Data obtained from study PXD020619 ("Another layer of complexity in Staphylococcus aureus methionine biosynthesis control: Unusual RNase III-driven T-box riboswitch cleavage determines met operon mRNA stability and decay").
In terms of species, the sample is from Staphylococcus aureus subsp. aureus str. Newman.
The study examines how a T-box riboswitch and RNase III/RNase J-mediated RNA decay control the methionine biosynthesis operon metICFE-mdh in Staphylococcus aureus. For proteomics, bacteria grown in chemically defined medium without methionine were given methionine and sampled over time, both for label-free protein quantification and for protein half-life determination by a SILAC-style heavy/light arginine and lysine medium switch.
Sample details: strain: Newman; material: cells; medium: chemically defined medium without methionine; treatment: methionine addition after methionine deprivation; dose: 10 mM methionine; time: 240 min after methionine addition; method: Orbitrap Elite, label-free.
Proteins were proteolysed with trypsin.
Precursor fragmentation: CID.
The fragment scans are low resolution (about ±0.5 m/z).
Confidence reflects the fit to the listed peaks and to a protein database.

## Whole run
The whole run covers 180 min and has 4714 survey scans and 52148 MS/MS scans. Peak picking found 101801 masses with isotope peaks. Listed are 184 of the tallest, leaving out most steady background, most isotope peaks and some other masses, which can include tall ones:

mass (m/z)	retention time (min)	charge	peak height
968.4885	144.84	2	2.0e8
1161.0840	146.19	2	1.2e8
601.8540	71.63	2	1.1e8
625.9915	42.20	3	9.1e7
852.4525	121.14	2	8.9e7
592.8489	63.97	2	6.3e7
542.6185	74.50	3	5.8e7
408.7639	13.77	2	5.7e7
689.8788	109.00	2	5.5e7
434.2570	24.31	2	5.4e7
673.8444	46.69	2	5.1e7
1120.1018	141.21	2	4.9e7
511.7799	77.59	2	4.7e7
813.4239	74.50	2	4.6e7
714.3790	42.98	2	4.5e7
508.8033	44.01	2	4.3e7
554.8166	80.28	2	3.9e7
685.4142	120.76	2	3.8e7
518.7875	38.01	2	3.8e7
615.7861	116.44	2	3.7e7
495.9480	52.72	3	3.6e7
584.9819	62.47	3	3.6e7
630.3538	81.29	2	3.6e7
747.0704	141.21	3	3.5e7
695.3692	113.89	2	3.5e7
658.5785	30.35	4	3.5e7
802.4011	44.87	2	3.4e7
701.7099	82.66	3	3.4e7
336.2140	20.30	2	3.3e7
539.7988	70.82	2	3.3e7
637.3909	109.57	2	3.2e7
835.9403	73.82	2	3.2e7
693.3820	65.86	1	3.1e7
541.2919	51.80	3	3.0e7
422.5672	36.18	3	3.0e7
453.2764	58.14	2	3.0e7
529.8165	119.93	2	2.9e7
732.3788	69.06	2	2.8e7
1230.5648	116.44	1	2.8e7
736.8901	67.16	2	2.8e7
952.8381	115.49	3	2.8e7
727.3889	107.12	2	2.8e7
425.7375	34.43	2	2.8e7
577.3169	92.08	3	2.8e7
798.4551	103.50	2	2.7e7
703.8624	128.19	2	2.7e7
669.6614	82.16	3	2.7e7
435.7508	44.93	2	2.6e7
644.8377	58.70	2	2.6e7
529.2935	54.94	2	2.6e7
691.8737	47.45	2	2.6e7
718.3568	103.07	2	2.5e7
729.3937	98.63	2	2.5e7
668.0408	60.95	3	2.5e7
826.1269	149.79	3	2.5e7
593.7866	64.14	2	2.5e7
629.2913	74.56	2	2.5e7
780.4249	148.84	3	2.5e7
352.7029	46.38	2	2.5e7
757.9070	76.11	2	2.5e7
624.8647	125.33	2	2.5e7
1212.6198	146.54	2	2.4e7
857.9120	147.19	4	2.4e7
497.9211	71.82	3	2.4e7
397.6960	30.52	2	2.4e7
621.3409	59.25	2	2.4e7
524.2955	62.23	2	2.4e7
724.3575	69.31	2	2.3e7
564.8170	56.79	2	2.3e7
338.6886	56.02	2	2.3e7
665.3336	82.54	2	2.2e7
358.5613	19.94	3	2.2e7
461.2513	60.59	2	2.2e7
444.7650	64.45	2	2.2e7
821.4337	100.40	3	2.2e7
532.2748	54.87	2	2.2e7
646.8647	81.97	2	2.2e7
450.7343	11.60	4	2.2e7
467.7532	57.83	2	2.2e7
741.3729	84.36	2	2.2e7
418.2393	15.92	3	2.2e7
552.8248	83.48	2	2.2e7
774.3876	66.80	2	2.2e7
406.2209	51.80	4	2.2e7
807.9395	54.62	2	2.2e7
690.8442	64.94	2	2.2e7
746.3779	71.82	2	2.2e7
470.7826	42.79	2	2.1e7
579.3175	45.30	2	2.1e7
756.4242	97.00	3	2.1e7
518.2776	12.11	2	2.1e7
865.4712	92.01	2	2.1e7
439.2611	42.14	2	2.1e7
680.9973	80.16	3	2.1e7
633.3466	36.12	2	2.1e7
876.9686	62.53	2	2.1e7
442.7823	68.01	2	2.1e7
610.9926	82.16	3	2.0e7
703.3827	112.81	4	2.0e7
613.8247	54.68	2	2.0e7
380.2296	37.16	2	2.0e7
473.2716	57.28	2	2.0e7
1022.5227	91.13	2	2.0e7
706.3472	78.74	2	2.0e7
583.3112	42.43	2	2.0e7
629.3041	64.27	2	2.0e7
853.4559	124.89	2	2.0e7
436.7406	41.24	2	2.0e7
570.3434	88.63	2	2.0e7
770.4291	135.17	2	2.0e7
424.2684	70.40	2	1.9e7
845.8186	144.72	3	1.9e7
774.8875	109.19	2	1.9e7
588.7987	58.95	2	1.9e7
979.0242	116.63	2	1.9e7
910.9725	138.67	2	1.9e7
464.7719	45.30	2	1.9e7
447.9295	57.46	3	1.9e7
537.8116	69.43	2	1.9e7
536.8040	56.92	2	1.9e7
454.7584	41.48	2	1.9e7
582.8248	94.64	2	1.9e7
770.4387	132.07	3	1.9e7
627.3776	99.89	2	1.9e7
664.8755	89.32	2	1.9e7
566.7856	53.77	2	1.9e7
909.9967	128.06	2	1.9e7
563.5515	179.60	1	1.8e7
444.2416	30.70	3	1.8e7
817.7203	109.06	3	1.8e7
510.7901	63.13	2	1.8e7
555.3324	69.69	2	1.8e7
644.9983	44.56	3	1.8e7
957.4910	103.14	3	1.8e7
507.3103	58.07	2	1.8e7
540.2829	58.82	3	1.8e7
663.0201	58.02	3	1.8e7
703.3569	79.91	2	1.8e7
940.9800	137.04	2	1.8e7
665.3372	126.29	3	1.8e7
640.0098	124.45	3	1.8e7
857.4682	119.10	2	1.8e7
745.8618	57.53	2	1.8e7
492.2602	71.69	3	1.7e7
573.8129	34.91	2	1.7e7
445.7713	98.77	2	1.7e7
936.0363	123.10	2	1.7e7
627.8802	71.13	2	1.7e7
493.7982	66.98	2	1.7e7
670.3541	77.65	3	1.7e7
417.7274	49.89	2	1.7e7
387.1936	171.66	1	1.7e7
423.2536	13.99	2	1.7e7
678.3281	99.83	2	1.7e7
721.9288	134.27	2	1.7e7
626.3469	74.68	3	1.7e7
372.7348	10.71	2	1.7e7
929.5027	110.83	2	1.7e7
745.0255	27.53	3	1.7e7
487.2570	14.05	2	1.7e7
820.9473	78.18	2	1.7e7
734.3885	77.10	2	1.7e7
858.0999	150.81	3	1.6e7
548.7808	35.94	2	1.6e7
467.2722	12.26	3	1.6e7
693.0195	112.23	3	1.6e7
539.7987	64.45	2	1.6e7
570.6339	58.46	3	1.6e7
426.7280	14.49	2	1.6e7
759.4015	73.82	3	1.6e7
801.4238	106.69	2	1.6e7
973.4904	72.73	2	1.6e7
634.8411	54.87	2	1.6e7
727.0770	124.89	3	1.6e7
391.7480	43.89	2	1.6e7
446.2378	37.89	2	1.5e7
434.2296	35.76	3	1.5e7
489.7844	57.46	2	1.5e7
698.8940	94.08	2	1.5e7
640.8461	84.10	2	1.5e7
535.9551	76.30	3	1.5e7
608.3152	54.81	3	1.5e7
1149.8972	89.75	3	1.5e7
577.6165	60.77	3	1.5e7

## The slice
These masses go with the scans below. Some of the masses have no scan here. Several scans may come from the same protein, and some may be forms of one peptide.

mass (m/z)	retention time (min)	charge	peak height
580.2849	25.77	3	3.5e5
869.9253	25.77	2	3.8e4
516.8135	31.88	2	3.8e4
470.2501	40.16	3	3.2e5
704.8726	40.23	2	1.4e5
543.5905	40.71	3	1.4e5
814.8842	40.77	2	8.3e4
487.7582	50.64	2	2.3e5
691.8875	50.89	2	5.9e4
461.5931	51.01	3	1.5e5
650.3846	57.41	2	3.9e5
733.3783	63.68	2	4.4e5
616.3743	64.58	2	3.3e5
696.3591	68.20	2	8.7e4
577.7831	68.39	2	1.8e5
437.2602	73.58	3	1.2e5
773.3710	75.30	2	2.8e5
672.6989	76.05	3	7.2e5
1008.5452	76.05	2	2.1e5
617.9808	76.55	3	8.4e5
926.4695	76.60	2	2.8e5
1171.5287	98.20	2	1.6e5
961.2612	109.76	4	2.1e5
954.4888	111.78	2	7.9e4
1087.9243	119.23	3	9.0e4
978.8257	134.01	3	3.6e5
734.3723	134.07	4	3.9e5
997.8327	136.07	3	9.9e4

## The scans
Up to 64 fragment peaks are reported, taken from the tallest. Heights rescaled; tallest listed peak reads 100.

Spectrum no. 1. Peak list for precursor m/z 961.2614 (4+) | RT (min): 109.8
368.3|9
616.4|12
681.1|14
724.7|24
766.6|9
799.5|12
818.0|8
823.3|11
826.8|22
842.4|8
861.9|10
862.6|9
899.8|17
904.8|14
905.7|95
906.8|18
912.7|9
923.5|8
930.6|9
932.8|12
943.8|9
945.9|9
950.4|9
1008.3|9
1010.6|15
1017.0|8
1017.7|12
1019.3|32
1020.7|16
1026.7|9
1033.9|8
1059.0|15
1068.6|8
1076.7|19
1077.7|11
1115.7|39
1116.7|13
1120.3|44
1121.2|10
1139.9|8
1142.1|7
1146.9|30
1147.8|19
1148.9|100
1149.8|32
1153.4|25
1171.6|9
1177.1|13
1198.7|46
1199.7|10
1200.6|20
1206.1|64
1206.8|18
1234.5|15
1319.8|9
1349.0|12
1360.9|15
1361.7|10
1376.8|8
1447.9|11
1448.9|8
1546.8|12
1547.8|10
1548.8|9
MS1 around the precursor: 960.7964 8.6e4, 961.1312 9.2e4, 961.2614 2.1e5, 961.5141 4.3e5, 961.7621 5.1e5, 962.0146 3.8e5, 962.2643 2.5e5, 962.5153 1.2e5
Possible identities:
* NLSAIGLNHLITEAVGSDQVSAYKPNPEGIHTIVQR [99%]
From: HAD family hydrolase (NWMN_0535, A0A0H3K784)
Ions assigned:
mz,ion
616.4,y5
923.5,y8
1360.9,y12
681.1,y12^2
826.8,y14^2
1019.3,y18^2
1120.3,y20^2
1148.9,y21^2
799.5,y22^3
1349.0,y25^2
899.8,y25^3
1059.0,y29^3
1115.7,y31^3
1153.4,y32^3
1206.1,y34^3
1033.9,b10
1146.9,b11
1376.8,b13
1447.9,b14
724.7,b14^2
1546.8,b15
1139.9,y21-18^2
368.3,b4-18
1008.3,b20-18^2
905.7,y16^2 or y8-18
1076.7,y19^2 or b31^3
1147.8,b11 isotope
1361.7,y12 isotope
1448.9,b14 isotope
1547.8,b15 isotope

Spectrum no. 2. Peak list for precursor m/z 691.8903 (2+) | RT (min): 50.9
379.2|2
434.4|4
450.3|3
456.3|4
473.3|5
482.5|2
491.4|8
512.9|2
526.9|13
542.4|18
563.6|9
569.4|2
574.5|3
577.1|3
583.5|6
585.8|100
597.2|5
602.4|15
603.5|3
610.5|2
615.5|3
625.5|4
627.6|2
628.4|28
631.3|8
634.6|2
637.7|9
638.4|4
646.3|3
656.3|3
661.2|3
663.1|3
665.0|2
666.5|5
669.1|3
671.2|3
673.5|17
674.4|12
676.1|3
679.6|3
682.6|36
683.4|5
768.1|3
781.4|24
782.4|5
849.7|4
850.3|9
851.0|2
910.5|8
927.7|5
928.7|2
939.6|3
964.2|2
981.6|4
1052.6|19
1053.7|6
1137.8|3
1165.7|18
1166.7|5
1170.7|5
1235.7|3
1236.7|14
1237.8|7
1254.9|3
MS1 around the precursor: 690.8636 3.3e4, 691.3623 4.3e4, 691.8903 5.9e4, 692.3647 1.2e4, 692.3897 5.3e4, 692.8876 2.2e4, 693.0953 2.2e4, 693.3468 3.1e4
Possible identities:
* LADRPLDEAALAK [90%]
From: HAD family hydrolase (NWMN_0535, A0A0H3K784)
Ions assigned:
mz,ion
473.3,y5
602.4,y6
927.7,y9
542.4,y10^2
666.5,b6
781.4,b7
910.5,b8
981.6,b9
491.4,b9^2
1052.6,b10
526.9,b10^2
1165.7,b11
1236.7,b12
638.4,a6
682.6,precursor-18^2
603.5,y6 isotope
782.4,b7 isotope
928.7,y9 isotope
1053.7,b10 isotope
1166.7,b11 isotope
1237.8,b12 isotope

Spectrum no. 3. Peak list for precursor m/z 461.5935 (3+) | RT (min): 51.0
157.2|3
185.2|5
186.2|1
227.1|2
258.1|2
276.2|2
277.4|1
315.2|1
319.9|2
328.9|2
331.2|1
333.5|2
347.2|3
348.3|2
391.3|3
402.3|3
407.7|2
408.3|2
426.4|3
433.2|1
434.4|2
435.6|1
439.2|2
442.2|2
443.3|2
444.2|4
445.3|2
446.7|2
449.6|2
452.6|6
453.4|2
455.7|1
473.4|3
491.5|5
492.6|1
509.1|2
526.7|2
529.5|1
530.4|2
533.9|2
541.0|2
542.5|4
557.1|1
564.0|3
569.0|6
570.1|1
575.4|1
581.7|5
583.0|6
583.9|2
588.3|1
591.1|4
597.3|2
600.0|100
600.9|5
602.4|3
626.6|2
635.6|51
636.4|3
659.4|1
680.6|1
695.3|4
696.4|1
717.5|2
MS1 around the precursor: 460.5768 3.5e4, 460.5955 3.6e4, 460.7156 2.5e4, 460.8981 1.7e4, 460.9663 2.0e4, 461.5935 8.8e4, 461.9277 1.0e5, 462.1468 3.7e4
The same neutral mass as scan 2, in a different charge state and at about the same time. Recurring here: that scan's b9^2, y5, y6 and y10^2.
Possible identities:
* LADRPLDEAALAK [99%]
From: HAD family hydrolase (NWMN_0535, A0A0H3K784)
Ions assigned:
mz,ion
402.3,y4
473.4,y5
602.4,y6
717.5,y7
542.5,y10^2
600.0,y11^2
635.6,y12^2
185.2,b2
391.3,b7^2
491.5,b9^2
157.2,a2

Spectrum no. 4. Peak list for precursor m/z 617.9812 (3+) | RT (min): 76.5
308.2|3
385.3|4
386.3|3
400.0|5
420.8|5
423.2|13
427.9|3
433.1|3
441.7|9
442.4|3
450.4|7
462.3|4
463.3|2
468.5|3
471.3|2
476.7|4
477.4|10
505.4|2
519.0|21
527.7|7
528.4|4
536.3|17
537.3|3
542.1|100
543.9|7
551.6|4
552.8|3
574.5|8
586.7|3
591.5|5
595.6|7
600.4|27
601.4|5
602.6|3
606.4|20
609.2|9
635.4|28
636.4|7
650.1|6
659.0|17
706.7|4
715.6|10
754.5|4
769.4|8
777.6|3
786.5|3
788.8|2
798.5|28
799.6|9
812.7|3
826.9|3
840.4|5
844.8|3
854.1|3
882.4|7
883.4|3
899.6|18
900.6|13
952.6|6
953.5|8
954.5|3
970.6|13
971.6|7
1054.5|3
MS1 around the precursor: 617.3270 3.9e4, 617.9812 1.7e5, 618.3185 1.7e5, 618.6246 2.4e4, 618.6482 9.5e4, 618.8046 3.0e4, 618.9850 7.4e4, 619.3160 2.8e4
Possible identities:
* IPHQDYQATYVLFEK [99%]
From: Uncharacterized protein (NWMN_2434, A0A0H3KAH3)
Ions assigned:
mz,ion
423.2,y3
536.3,y4
635.4,y5
798.5,y6
899.6,y7
450.4,y7^2
970.6,y8
754.5,b6
882.4,b7
441.7,b7^2
953.5,b8
477.4,b8^2
1054.5,b9
609.2,b10^2
659.0,b11^2
715.6,b12^2
542.1,y13-18^3
519.0,b9-18^2
600.4,b10-18^2
537.3,y4 isotope
636.4,y5 isotope
799.6,y6 isotope
883.4,b7 isotope
900.6,y7 isotope
954.5,b8 isotope
971.6,y8 isotope

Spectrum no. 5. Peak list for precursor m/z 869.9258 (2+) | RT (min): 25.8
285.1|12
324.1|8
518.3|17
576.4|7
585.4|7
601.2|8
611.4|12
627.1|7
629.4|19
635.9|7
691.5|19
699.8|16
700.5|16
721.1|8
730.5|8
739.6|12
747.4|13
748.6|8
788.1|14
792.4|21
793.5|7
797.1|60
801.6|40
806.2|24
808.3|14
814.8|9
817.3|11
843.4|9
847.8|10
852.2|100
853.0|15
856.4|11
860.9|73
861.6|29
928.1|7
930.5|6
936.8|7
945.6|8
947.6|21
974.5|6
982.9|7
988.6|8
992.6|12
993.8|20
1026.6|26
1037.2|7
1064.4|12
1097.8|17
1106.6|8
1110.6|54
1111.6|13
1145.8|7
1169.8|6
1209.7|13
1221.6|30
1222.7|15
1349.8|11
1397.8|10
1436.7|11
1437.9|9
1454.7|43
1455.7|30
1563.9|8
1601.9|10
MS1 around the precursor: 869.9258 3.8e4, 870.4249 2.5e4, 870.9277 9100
Possible identities:
* HFGSTVYTVNDKQDK [99%]
From: Uncharacterized protein (NWMN_2434, A0A0H3KAH3)
Ions assigned:
mz,ion
518.3,y4
747.4,y6
947.6,y8
1110.6,y9
1209.7,y10
1397.8,y12
1454.7,y13
1601.9,y14
801.6,y14^2
285.1,b2
629.4,b6
792.4,b7
992.6,b9
1106.6,b10
1221.6,b11
1349.8,b12
739.6,b13^2
797.1,b14^2
930.5,y8-17
1436.7,y13-18
324.1,b3-18
974.5,b9-18
611.4,b6-18 or b11^2
730.5,y6-17 or b13-18^2
860.9,precursor-18^2
748.6,y6 isotope
793.5,b7 isotope
1111.6,y9 isotope
1222.7,b11 isotope
1437.9,y13-18 isotope
1455.7,y13 isotope

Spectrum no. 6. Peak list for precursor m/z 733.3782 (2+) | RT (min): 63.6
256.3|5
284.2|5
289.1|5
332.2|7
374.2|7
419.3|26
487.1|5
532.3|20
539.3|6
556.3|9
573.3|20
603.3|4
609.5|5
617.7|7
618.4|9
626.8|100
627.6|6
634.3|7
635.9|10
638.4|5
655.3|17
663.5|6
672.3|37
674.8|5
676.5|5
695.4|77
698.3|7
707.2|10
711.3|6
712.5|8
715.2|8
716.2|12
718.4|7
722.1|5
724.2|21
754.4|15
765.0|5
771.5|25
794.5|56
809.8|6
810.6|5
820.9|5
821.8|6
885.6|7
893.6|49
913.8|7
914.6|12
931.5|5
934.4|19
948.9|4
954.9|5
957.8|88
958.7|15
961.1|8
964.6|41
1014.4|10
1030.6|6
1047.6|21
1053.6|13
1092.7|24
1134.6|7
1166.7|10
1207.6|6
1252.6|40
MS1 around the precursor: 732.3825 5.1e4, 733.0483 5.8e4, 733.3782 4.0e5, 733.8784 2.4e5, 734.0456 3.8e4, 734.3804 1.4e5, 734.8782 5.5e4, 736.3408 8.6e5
Possible identities:
* NVC(cam)QAVVYISGQK [99%]
From: 2-dehydropantoate 2-reductase (panE, A0A0H3KJ19)
Ions assigned:
mz,ion
332.2,y3
419.3,y4
532.3,y5
695.4,y6
794.5,y7
893.6,y8
964.6,y9
1092.7,y10
1252.6,y11
626.8,y11^2
676.5,y12^2
374.2,b3
573.3,b5
672.3,b6
771.5,b7
934.4,b8
1047.6,b9
1134.6,b10
556.3,b5-17
655.3,b6-17
754.4,b7-17
1030.6,b9-17
724.2,precursor-18^2

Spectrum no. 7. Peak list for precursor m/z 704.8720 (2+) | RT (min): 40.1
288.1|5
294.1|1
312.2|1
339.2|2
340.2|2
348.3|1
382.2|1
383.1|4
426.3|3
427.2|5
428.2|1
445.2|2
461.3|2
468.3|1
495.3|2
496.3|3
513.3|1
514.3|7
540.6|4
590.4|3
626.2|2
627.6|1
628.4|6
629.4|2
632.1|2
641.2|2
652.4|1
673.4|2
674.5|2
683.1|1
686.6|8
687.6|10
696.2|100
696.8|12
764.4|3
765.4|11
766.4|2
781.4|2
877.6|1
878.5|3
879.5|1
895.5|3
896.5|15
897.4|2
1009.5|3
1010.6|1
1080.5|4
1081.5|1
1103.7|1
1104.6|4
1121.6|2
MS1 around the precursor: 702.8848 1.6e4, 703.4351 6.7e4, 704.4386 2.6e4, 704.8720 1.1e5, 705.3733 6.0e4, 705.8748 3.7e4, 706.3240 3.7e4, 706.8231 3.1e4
Possible identities:
* QTVAIMHNPEIR [99%]
From: 2-dehydropantoate 2-reductase (panE, A0A0H3KJ19)
Ions assigned:
mz,ion
288.1,y2
514.3,y4
628.4,y5
765.4,y6
896.5,y7
1009.5,y8
1080.5,y9
590.4,y10^2
895.5,b8
383.1,b4-17
764.4,b7-17
1104.6,b10-17
696.2,precursor-18^2
696.8,precursor-17^2
629.4,y5 isotope
766.4,y6 isotope
897.4,y7 isotope
1010.6,y8 isotope
1081.5,y9 isotope

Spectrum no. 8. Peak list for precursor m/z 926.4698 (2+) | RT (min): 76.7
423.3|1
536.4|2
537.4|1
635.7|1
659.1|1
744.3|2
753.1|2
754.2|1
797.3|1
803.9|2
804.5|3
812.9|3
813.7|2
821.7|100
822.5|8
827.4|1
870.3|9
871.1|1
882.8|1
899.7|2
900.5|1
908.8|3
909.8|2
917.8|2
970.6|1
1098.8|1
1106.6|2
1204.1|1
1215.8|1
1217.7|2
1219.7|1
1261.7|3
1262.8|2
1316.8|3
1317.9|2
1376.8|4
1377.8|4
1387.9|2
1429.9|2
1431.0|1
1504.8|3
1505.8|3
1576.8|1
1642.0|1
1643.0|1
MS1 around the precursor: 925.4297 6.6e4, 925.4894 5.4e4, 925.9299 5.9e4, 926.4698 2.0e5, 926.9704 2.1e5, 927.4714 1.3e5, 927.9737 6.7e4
Possible identities:
* IPHQDYQATYVLFEK [99%]
From: Uncharacterized protein (NWMN_2434, A0A0H3KAH3)
Ions assigned:
mz,ion
536.4,y4
1261.7,y10
1376.8,y11
1504.8,y12
821.7,y13^2
870.3,y14^2
1316.8,b11
917.8,precursor-18^2
537.4,y4 isotope
1262.8,y10 isotope
1317.9,b11 isotope
1377.8,y11 isotope
1505.8,y12 isotope

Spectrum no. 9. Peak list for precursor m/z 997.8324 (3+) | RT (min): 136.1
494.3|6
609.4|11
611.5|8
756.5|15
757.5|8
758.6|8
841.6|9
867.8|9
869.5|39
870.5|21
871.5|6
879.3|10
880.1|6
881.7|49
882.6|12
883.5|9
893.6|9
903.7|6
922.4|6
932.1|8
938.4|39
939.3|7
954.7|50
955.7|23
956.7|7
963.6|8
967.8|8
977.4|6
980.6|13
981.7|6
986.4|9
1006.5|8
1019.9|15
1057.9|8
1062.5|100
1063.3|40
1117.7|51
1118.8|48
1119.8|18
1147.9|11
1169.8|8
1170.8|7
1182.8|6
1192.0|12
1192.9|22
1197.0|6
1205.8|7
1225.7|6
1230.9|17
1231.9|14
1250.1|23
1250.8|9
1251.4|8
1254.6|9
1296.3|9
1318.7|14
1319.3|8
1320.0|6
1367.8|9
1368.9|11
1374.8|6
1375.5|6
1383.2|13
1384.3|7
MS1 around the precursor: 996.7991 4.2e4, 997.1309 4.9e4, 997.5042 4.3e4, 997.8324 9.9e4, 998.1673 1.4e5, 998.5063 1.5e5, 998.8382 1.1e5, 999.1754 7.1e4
Possible identities:
* (cam)-GIEHDFIPGYYQFHIYPVFPIPER [30%]
* GIEH(cam)DFIPGYYQFHIYPVFPIPER [30%]
* GIE(cam)HDFIPGYYQFHIYPVFPIPER [10%]
From: Uncharacterized protein (NWMN_2434, A0A0H3KAH3), if the peptide is right
Ions assigned for the leading candidate:
mz,ion
611.5,y5
758.6,y6
954.7,y8
1117.7,y9
1367.8,y11
903.7,y14^2
1062.5,y17^2
1250.1,y20^2
879.3,y21^3
494.3,b4
609.4,b5
756.5,b6
869.5,b7
881.7,b14^2
938.4,b15^2
1019.9,b16^2
1296.3,b21^2
1230.9,y10 or b20-18^2
757.5,b6 isotope
870.5,b7 isotope
955.7,y8 isotope

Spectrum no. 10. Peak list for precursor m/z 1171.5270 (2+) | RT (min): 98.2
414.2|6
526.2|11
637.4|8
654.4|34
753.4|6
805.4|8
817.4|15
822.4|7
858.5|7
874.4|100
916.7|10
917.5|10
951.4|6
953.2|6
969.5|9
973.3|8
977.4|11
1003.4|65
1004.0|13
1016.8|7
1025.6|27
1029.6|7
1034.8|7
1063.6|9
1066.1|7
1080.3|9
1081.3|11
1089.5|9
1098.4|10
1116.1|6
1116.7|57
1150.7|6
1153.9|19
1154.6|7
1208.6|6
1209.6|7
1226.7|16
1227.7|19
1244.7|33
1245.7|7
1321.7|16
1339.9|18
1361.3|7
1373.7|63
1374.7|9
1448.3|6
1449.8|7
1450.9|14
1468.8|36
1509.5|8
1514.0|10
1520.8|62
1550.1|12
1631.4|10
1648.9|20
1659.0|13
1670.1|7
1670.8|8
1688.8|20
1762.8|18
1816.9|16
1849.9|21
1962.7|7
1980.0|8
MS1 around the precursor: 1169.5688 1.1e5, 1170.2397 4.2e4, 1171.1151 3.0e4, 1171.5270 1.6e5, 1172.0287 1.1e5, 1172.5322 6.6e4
Possible identities:
* YESLSNQFEQLEGYQYESK [99%]
From: ABC transporter, ATP-binding protein (NWMN_1954, A0A0H3K9N2)
Ions assigned:
mz,ion
526.2,y4
654.4,y5
817.4,y6
874.4,y7
1003.4,y8
1116.7,y9
1244.7,y10
1373.7,y11
1520.8,y12
1648.9,y13
1762.8,y14
1849.9,y15
1025.6,y17^2
822.4,b7
969.5,b8
1098.4,b9
1226.7,b10
1339.9,b11
1468.8,b12
1688.8,b14
1816.9,b15
1980.0,b16
637.4,y5-17
1227.7,y10-17
916.7,y15-18^2
1016.8,y17-18^2
805.4,b7-17
951.4,b8-18
1080.3,b9-18
1208.6,b10-18
1209.6,b10-17
1321.7,b11-18
1450.9,b12-18
1670.8,b14-18
1245.7,y10 isotope
1374.7,y11 isotope

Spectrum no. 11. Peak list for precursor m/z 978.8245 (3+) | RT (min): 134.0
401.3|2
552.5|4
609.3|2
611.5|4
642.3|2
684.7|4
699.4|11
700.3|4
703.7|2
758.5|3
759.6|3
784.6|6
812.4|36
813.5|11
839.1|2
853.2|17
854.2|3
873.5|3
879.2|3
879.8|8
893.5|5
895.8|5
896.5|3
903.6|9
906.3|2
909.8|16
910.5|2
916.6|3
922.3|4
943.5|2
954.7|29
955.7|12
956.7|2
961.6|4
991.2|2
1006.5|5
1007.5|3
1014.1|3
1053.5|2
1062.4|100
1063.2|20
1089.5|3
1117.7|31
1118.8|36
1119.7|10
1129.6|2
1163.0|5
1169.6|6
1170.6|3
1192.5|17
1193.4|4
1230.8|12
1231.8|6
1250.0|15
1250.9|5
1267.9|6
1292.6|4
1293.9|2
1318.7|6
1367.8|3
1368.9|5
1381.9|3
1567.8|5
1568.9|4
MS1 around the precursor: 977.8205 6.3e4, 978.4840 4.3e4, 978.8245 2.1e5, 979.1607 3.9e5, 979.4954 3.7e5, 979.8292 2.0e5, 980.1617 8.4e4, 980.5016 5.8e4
Possible identities:
* GIEHDFIPGYYQFHIYPVFPIPER [99%]
From: Uncharacterized protein (NWMN_2434, A0A0H3KAH3)
Ions assigned:
mz,ion
401.3,y3
611.5,y5
758.5,y6
954.7,y8
1117.7,y9
1230.8,y10
1367.8,y11
903.6,y14^2
1062.4,y17^2
1118.8,y18^2
1192.5,y19^2
1250.0,y20^2
552.5,b5
699.4,b6
812.4,b7
1129.6,b10
1292.6,b11
1567.8,b13
853.2,b14^2
909.8,b15^2
991.2,b16^2
1267.9,b21^2
700.3,b6 isotope
813.5,b7 isotope
955.7,y8 isotope
1231.8,y10 isotope
1568.9,b13 isotope

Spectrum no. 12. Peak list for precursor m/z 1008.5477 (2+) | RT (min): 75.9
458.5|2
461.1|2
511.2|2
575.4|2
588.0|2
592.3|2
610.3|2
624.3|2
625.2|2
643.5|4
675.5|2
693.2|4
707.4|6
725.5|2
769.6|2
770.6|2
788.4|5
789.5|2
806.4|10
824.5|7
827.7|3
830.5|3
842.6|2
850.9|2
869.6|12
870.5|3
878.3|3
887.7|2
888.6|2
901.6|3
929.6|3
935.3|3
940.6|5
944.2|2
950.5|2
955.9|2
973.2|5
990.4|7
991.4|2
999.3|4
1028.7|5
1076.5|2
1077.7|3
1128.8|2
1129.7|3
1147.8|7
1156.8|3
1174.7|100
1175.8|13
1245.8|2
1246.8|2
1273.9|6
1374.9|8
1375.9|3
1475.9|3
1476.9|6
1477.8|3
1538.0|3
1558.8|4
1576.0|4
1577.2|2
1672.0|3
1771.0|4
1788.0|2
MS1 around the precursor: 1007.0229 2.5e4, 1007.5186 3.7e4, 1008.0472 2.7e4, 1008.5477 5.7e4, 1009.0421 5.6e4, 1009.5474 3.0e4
Possible identities:
* TITYYTVPHAPAQDIVVK [99%]
From: 2-dehydropantoate 2-reductase (panE, A0A0H3KJ19)
Ions assigned:
mz,ion
458.5,y4
869.6,y8
940.6,y9
1077.7,y10
1174.7,y11
1273.9,y12
1374.9,y13
1538.0,y14
769.6,y14^2
901.6,y16^2
842.6,b7
1147.8,b10
1558.8,b14
1672.0,b15
1771.0,b16
1156.8,y11-18
624.3,b5-18
725.5,b6-18
824.5,b7-18
1129.7,b10-18
870.5,y8 isotope
1175.8,y11 isotope
1375.9,y13 isotope

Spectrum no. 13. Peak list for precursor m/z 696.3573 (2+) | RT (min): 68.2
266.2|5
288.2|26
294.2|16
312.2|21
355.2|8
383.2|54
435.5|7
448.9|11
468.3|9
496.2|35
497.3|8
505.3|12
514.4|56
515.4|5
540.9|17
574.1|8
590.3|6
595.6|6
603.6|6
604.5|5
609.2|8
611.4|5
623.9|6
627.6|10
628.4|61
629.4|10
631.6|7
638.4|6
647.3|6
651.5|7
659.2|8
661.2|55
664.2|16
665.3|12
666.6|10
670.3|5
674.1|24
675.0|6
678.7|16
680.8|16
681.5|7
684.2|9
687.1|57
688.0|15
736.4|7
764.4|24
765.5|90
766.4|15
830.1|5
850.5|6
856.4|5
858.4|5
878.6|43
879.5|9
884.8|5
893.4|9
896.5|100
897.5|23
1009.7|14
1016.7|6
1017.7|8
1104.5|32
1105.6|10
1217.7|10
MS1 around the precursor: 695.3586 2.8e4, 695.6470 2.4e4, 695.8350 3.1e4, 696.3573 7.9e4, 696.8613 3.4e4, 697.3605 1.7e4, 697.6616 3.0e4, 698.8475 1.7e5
Against scan 7, the neutral mass is about 17.03 Da lighter. The peaks in common include scan 7's y2, y4, y5, y6, y7, y8 and y10^2. Moved by the same mass: that scan's b8 to 878.6.
Possible identities:
* (pyro)-QTVAIMHNPEIR [99%]
From: 2-dehydropantoate 2-reductase (panE, A0A0H3KJ19)
Ions assigned:
mz,ion
288.2,y2
514.4,y4
628.4,y5
765.5,y6
896.5,y7
448.9,y7^2
1009.7,y8
505.3,y8^2
540.9,y9^2
590.3,y10^2
312.2,b3
383.2,b4
496.2,b5
764.4,b7
878.6,b8
1104.5,b10
1217.7,b11
611.4,y5-17
294.2,b3-18
355.2,a4
468.3,a5
736.4,a7
850.5,a8
687.1,precursor-18^2
515.4,y4 isotope
629.4,y5 isotope
766.4,y6 isotope
879.5,b8 isotope
897.5,y7 isotope
1105.6,b10 isotope

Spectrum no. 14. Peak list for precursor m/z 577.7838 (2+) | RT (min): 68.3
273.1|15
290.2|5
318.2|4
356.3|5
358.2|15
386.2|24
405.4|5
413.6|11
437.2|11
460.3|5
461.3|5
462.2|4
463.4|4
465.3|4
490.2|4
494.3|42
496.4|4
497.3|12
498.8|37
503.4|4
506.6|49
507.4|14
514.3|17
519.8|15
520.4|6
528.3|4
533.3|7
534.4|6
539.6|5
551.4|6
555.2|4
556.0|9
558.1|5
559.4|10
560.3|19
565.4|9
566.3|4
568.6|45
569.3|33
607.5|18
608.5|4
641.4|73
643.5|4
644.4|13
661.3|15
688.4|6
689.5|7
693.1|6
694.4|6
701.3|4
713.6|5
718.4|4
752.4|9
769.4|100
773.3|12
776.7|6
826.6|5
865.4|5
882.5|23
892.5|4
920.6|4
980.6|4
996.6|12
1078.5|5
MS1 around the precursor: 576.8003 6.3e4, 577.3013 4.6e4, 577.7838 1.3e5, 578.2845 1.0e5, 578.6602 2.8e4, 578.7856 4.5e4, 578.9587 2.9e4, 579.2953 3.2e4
Possible identities:
* SANIQFGFDR [99%]
From: ABC transporter, ATP-binding protein (NWMN_1954, A0A0H3K9N2)
Ions assigned:
mz,ion
290.2,y2
437.2,y3
494.3,y4
641.4,y5
769.4,y6
882.5,y7
996.6,y8
498.8,y8^2
273.1,b3
386.2,b4
514.3,b5
661.3,b6
718.4,b7
980.6,b9
752.4,y6-17
496.4,b5-18
497.3,b5-17
644.4,b6-17
701.3,b7-17
358.2,a4
568.6,precursor-18^2

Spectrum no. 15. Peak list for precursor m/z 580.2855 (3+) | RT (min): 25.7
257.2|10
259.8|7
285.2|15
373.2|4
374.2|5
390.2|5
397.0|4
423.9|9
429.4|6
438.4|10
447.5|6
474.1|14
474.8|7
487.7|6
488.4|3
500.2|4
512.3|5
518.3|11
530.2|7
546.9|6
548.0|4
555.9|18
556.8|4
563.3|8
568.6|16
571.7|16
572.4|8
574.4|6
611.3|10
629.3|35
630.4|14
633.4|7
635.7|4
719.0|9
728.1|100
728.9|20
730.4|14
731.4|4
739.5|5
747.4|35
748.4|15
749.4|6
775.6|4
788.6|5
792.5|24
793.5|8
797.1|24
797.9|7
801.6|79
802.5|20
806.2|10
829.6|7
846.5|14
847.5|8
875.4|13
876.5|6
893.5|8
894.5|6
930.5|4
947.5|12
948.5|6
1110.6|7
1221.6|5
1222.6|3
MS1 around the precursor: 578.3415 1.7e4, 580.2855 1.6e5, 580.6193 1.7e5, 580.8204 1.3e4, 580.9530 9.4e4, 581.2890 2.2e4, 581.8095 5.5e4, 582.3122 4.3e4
The same neutral mass as scan 5, at another charge and at about the same time. Recurring here: that scan's b11, b13^2, b14^2, y4, y6, y8, y9 and y14^2.
Possible identities:
* HFGSTVYTVNDKQDK [99%]
From: Uncharacterized protein (NWMN_2434, A0A0H3KAH3)
Ions assigned:
mz,ion
390.2,y3
518.3,y4
259.8,y4^2
633.4,y5
747.4,y6
374.2,y6^2
846.5,y7
423.9,y7^2
947.5,y8
474.1,y8^2
1110.6,y9
555.9,y9^2
728.1,y13^2
801.6,y14^2
285.2,b2
530.2,b5
629.3,b6
893.5,b8
447.5,b8^2
1221.6,b11
739.5,b13^2
797.1,b14^2
373.2,y3-17
500.2,y4-18
930.5,y8-17
719.0,y13-18^2
512.3,b5-18
875.4,b8-18
438.4,b8-18^2
257.2,a2
611.3,b11^2 or b6-18
730.4,y6-17 or b13-18^2
792.5,b7 or y14-18^2
630.4,b6 isotope
748.4,y6 isotope
847.5,y7 isotope
876.5,b8-18 isotope
948.5,y8 isotope
1222.6,b11 isotope

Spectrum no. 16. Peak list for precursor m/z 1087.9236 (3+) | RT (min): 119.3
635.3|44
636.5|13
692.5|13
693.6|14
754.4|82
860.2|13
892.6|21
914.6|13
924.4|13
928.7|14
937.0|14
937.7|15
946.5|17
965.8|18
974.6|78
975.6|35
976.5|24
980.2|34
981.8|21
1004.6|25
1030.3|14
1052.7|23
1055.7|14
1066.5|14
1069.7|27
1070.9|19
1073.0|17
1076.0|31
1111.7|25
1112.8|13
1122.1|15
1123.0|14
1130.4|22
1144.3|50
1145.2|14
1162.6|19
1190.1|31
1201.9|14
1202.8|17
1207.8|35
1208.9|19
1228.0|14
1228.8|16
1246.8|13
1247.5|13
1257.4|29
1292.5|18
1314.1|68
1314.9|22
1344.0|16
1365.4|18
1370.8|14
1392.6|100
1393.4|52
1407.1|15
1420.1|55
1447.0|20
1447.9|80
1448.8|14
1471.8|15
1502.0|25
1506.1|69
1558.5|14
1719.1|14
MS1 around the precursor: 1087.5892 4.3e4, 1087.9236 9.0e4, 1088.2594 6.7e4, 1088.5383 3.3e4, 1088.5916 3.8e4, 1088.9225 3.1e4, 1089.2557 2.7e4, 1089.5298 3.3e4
Possible identities:
* HIVQPGHIVLISPVLDATMQHPEIPDYLK selected as M+1 [98%]
From: Uncharacterized protein (NWMN_2434, A0A0H3KAH3)
Ions assigned:
mz,ion
635.3,y5
974.6,y8
1111.7,y9
1370.8,y11
1471.8,y12
1190.1,y21^2
1246.8,y22^2
1344.0,y24^2
1392.6,y25^2
928.7,y25^3
1506.1,y27^2
1004.6,y27^3
1207.8,b11
1719.1,b16
860.2,b16^2
946.5,b18^2
1076.0,b20^2
1144.3,b21^2
1257.4,b23^2
1314.1,b24^2
1420.1,b26^2
636.5,y5 isotope
975.6,y8 isotope
1112.8,y9 isotope
1208.9,b11 isotope

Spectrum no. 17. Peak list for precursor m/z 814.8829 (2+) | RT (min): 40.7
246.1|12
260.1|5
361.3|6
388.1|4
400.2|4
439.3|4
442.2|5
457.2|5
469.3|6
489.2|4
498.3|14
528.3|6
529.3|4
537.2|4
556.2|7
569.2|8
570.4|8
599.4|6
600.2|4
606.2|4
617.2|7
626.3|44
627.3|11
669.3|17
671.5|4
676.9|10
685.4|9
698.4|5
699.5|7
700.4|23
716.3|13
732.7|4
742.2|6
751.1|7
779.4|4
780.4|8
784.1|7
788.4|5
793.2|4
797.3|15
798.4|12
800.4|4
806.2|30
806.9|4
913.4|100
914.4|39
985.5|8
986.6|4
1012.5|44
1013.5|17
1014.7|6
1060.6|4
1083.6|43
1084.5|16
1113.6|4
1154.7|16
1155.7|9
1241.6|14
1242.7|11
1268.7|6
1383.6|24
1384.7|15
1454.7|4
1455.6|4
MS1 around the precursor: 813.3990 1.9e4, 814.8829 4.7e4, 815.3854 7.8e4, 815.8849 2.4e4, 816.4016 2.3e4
Possible identities:
* AGMQSAAVTWGAHDAR [99%]
From: HAD family hydrolase (NWMN_0535, A0A0H3K784)
Ions assigned:
mz,ion
246.1,y2
361.3,y3
498.3,y4
569.2,y5
626.3,y6
913.4,y8
1012.5,y9
1083.6,y10
1154.7,y11
1241.6,y12
685.4,y13^2
751.1,y14^2
779.4,y15^2
260.1,b3
388.1,b4
617.2,b7
716.3,b8
1060.6,b11
1268.7,b13
1383.6,b14
1454.7,b15
457.2,b5-18
528.3,b6-18
698.4,b8-18
800.4,b9-17
985.5,b10-18
1113.6,b12-18
806.2,precursor-18^2
627.3,y6 isotope
914.4,y8 isotope
986.6,b10-18 isotope
1013.5,y9 isotope
1084.5,y10 isotope
1155.7,y11 isotope
1242.7,y12 isotope
1384.7,b14 isotope
1455.6,b15 isotope

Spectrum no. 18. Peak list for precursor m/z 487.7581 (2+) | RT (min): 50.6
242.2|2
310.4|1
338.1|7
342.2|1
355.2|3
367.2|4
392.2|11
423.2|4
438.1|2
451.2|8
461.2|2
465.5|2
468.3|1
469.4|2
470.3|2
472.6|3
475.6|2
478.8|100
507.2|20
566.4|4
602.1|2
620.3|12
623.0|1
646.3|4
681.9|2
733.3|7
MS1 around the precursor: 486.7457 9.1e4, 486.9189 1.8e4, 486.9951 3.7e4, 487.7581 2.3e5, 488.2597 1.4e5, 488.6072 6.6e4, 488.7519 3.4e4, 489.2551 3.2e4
Possible identities:
* QLLLDGC(cam)R [99%]
From: 2-dehydropantoate 2-reductase (panE, A0A0H3KJ19)
Ions assigned:
mz,ion
392.2,y3
507.2,y4
620.3,y5
733.3,y6
367.2,y6^2
355.2,b3
468.3,b4
338.1,b3-17
451.2,b4-17
566.4,b5-17
478.8,precursor-18^2

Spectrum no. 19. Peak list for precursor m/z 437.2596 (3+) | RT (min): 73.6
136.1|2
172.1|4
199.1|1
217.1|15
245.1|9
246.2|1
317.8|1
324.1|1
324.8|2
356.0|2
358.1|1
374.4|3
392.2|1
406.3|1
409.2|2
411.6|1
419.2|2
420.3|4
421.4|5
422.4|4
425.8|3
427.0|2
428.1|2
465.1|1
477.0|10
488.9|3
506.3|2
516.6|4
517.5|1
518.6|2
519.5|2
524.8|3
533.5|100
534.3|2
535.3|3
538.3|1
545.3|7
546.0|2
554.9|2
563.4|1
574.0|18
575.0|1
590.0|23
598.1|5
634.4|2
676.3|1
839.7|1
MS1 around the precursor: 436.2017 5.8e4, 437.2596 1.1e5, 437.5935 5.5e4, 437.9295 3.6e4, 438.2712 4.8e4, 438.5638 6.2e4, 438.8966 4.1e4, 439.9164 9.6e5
Possible identities:
* MILLQLNHISK [99%]
From: ABC transporter, ATP-binding protein (NWMN_1954, A0A0H3K9N2)
Ions assigned:
mz,ion
420.3,y7^2
477.0,y8^2
533.5,y9^2
590.0,y10^2
245.1,b2
217.1,a2 or y2-17

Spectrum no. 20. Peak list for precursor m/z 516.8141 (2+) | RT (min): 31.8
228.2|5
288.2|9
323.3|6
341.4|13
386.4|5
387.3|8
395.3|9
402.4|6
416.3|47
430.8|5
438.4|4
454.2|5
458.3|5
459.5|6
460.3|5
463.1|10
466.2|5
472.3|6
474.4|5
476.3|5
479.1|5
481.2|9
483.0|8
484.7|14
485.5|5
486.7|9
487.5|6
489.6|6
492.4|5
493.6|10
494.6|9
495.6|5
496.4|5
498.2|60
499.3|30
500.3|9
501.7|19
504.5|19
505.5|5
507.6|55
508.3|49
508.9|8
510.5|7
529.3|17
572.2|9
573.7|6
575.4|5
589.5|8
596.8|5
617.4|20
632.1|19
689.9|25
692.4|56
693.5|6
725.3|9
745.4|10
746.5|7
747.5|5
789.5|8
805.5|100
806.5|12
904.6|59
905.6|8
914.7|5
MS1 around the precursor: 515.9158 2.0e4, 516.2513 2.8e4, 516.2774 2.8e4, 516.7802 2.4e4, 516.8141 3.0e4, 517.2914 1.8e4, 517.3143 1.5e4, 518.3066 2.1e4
Possible identities:
* KVIYIPGSR [99%]
From: Uncharacterized protein (NWMN_0627, A0A0H3K7F3)
Ions assigned:
mz,ion
416.3,y4
529.3,y5
692.4,y6
805.5,y7
904.6,y8
228.2,b2
341.4,b3
504.5,b4
617.4,b5
323.3,b3-18
589.5,a5
507.6,precursor-18^2
505.5,b4 isotope
693.5,y6 isotope
806.5,y7 isotope
905.6,y8 isotope

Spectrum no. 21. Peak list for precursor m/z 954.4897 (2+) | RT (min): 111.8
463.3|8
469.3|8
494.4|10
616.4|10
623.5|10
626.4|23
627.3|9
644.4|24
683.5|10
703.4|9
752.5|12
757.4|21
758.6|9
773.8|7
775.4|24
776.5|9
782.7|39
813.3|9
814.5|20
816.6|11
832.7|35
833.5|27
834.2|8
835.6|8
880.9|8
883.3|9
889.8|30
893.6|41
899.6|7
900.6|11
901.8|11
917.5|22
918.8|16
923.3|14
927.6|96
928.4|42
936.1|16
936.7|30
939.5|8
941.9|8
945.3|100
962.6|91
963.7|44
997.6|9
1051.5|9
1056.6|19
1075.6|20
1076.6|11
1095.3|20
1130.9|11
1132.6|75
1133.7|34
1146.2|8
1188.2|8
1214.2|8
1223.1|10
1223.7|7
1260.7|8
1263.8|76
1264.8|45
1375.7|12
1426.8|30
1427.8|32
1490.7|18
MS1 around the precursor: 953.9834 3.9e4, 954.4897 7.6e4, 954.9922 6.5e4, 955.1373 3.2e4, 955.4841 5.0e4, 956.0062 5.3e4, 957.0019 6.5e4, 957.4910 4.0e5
Possible identities:
* EITHYMGIPIEESFLK selected as M+1 [99%]
From: HAD family hydrolase (NWMN_0535, A0A0H3K784)
Ions assigned:
mz,ion
494.4,y4
623.5,y5
752.5,y6
962.6,y8
1075.6,y9
1132.6,y10
1263.8,y11
1426.8,y12
782.7,y13^2
889.8,y15^2
644.4,b5
775.4,b6
463.3,b4-18
626.4,b5-18
757.4,b6-18
814.5,b7-18
616.4,a5
917.5,a8
945.3,precursor-18^2
627.3,b5-18 isotope
758.6,b6-18 isotope
776.5,b6 isotope
963.7,y8 isotope
1076.6,y9 isotope
1133.7,y10 isotope
1264.8,y11 isotope
1427.8,y12 isotope

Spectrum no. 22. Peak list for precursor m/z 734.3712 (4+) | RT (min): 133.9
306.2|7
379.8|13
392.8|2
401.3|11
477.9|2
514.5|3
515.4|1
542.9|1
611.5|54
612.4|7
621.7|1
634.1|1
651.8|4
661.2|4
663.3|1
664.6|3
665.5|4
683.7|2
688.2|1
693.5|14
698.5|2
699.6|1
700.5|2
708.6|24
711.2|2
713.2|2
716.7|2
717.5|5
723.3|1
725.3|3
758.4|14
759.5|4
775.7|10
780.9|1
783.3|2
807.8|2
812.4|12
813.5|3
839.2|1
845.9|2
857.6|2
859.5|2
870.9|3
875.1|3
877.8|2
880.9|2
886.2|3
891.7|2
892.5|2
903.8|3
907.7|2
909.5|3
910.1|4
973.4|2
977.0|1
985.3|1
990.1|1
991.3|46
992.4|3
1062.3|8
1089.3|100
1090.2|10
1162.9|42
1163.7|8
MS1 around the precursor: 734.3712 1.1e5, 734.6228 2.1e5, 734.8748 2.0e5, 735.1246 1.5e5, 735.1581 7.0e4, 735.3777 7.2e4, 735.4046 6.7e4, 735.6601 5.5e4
Same neutral mass as scan 11, in a different charge state and at about the same time. The peaks in common include that scan's b7, b16^2, y3, y5, y6 and y17^2.
Possible identities:
* GIEHDFIPGYYQFHIYPVFPIPER [99%]
From: Uncharacterized protein (NWMN_2434, A0A0H3KAH3)
Ions assigned:
mz,ion
401.3,y3
514.5,y4
611.5,y5
306.2,y5^2
758.4,y6
379.8,y6^2
477.9,y8^2
1062.3,y17^2
708.6,y17^3
812.4,b7
991.3,b16^2
693.5,b17^3
1089.3,b18^2
1162.9,b19^2
775.7,b19^3 or b13-18^2
612.4,y5 isotope
759.5,y6 isotope
813.5,b7 isotope

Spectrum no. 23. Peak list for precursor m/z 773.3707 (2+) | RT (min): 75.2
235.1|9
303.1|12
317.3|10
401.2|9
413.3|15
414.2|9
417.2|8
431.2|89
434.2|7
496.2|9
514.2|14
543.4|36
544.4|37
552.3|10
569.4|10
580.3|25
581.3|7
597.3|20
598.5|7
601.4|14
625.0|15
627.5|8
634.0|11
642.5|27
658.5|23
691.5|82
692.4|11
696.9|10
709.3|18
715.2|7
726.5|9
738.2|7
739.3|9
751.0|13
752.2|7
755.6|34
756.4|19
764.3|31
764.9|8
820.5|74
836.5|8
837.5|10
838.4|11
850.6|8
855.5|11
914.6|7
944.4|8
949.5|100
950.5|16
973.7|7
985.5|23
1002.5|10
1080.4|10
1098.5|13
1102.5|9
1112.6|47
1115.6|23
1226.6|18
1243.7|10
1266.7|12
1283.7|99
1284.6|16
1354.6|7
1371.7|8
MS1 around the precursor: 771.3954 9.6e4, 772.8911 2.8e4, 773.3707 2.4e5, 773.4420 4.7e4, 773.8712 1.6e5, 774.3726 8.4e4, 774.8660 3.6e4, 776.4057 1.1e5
Possible identities:
* YVGNYEEFIQQR [99%]
From: ABC transporter, ATP-binding protein (NWMN_1954, A0A0H3K9N2)
Ions assigned:
mz,ion
303.1,y2
431.2,y3
544.4,y4
691.5,y5
820.5,y6
949.5,y7
1112.6,y8
1283.7,y10
642.5,y10^2
434.2,b4
597.3,b5
726.5,b6
855.5,b7
1002.5,b8
1115.6,b9
1243.7,b10
1371.7,b11
413.3,y3-18
1266.7,y10-17
417.2,b4-17
580.3,b5-17
709.3,b6-17
837.5,b7-18
838.4,b7-17
985.5,b8-17
1098.5,b9-17
1354.6,b11-17
235.1,a2
569.4,a5
1226.6,y9 or b10-17
764.3,precursor-18^2
581.3,b5-17 isotope
598.5,b5 isotope
692.4,y5 isotope
950.5,y7 isotope
1284.6,y10 isotope

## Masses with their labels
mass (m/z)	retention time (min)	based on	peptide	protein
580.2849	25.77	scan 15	HFGSTVYTVNDKQDK	Uncharacterized protein (A0A0H3KAH3)
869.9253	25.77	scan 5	HFGSTVYTVNDKQDK	Uncharacterized protein (A0A0H3KAH3)
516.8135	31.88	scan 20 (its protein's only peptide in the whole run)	KVIYIPGSR	Uncharacterized protein (A0A0H3K7F3) (rests on one peptide)
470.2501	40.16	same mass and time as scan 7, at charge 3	QTVAIMHNPEIR	panE
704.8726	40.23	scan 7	QTVAIMHNPEIR	panE
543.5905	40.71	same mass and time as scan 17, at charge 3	AGMQSAAVTWGAHDAR	HAD family hydrolase (A0A0H3K784)
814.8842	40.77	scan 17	AGMQSAAVTWGAHDAR	HAD family hydrolase (A0A0H3K784)
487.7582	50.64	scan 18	QLLLDGC(cam)R	panE
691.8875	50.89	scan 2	LADRPLDEAALAK	HAD family hydrolase (A0A0H3K784)
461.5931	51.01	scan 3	LADRPLDEAALAK	HAD family hydrolase (A0A0H3K784)
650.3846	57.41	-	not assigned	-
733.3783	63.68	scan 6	NVC(cam)QAVVYISGQK	panE
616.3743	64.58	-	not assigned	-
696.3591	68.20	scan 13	(pyro)-QTVAIMHNPEIR	panE
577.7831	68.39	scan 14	SANIQFGFDR	ABC transporter, ATP-binding protein (A0A0H3K9N2)
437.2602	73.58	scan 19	MILLQLNHISK	ABC transporter, ATP-binding protein (A0A0H3K9N2)
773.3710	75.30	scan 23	YVGNYEEFIQQR	ABC transporter, ATP-binding protein (A0A0H3K9N2)
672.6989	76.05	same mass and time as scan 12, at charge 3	TITYYTVPHAPAQDIVVK	panE
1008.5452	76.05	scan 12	TITYYTVPHAPAQDIVVK	panE
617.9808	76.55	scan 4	IPHQDYQATYVLFEK	Uncharacterized protein (A0A0H3KAH3)
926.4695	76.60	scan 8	IPHQDYQATYVLFEK	Uncharacterized protein (A0A0H3KAH3)
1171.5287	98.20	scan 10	YESLSNQFEQLEGYQYESK	ABC transporter, ATP-binding protein (A0A0H3K9N2)
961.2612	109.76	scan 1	NLSAIGLNHLITEAVGSDQVSAYKPNPEGIHTIVQR	HAD family hydrolase (A0A0H3K784)
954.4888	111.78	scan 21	EITHYMGIPIEESFLK selected as M+1	HAD family hydrolase (A0A0H3K784)
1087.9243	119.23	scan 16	HIVQPGHIVLISPVLDATMQHPEIPDYLK selected as M+1	Uncharacterized protein (A0A0H3KAH3)
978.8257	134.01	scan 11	GIEHDFIPGYYQFHIYPVFPIPER	Uncharacterized protein (A0A0H3KAH3)
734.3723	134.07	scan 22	GIEHDFIPGYYQFHIYPVFPIPER	Uncharacterized protein (A0A0H3KAH3)
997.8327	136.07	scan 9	(cam)-GIEHDFIPGYYQFHIYPVFPIPER (only a guess)	Uncharacterized protein (A0A0H3KAH3), if the peptide is right

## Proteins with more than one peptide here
- Scans 1, 2, 3, 17 and 21: 4 peptides of HAD family hydrolase (NWMN_0535, A0A0H3K784). These scans cover residues 44-72, 123-158 and 182-197 of its 218 residues.
- Scans 4, 5, 8, 11, 15, 16 and 22: 4 peptides of Uncharacterized protein (NWMN_2434, A0A0H3KAH3). These scans cover residues 83-97, 141-155, 193-221 and 287-310 of its 322 residues. Scan 9 may belong here too.
- Scans 6, 7, 12, 13 and 18: 4 peptides of 2-dehydropantoate 2-reductase (panE, A0A0H3KJ19). These scans cover residues 36-53, 108-120, 184-195 and 200-207 of its 286 residues.
- Scans 10, 14, 19 and 23: 4 peptides of ABC transporter, ATP-binding protein (NWMN_1954, A0A0H3K9N2). These scans cover residues 1-11, 127-145, 244-255 and 315-324 of its 642 residues.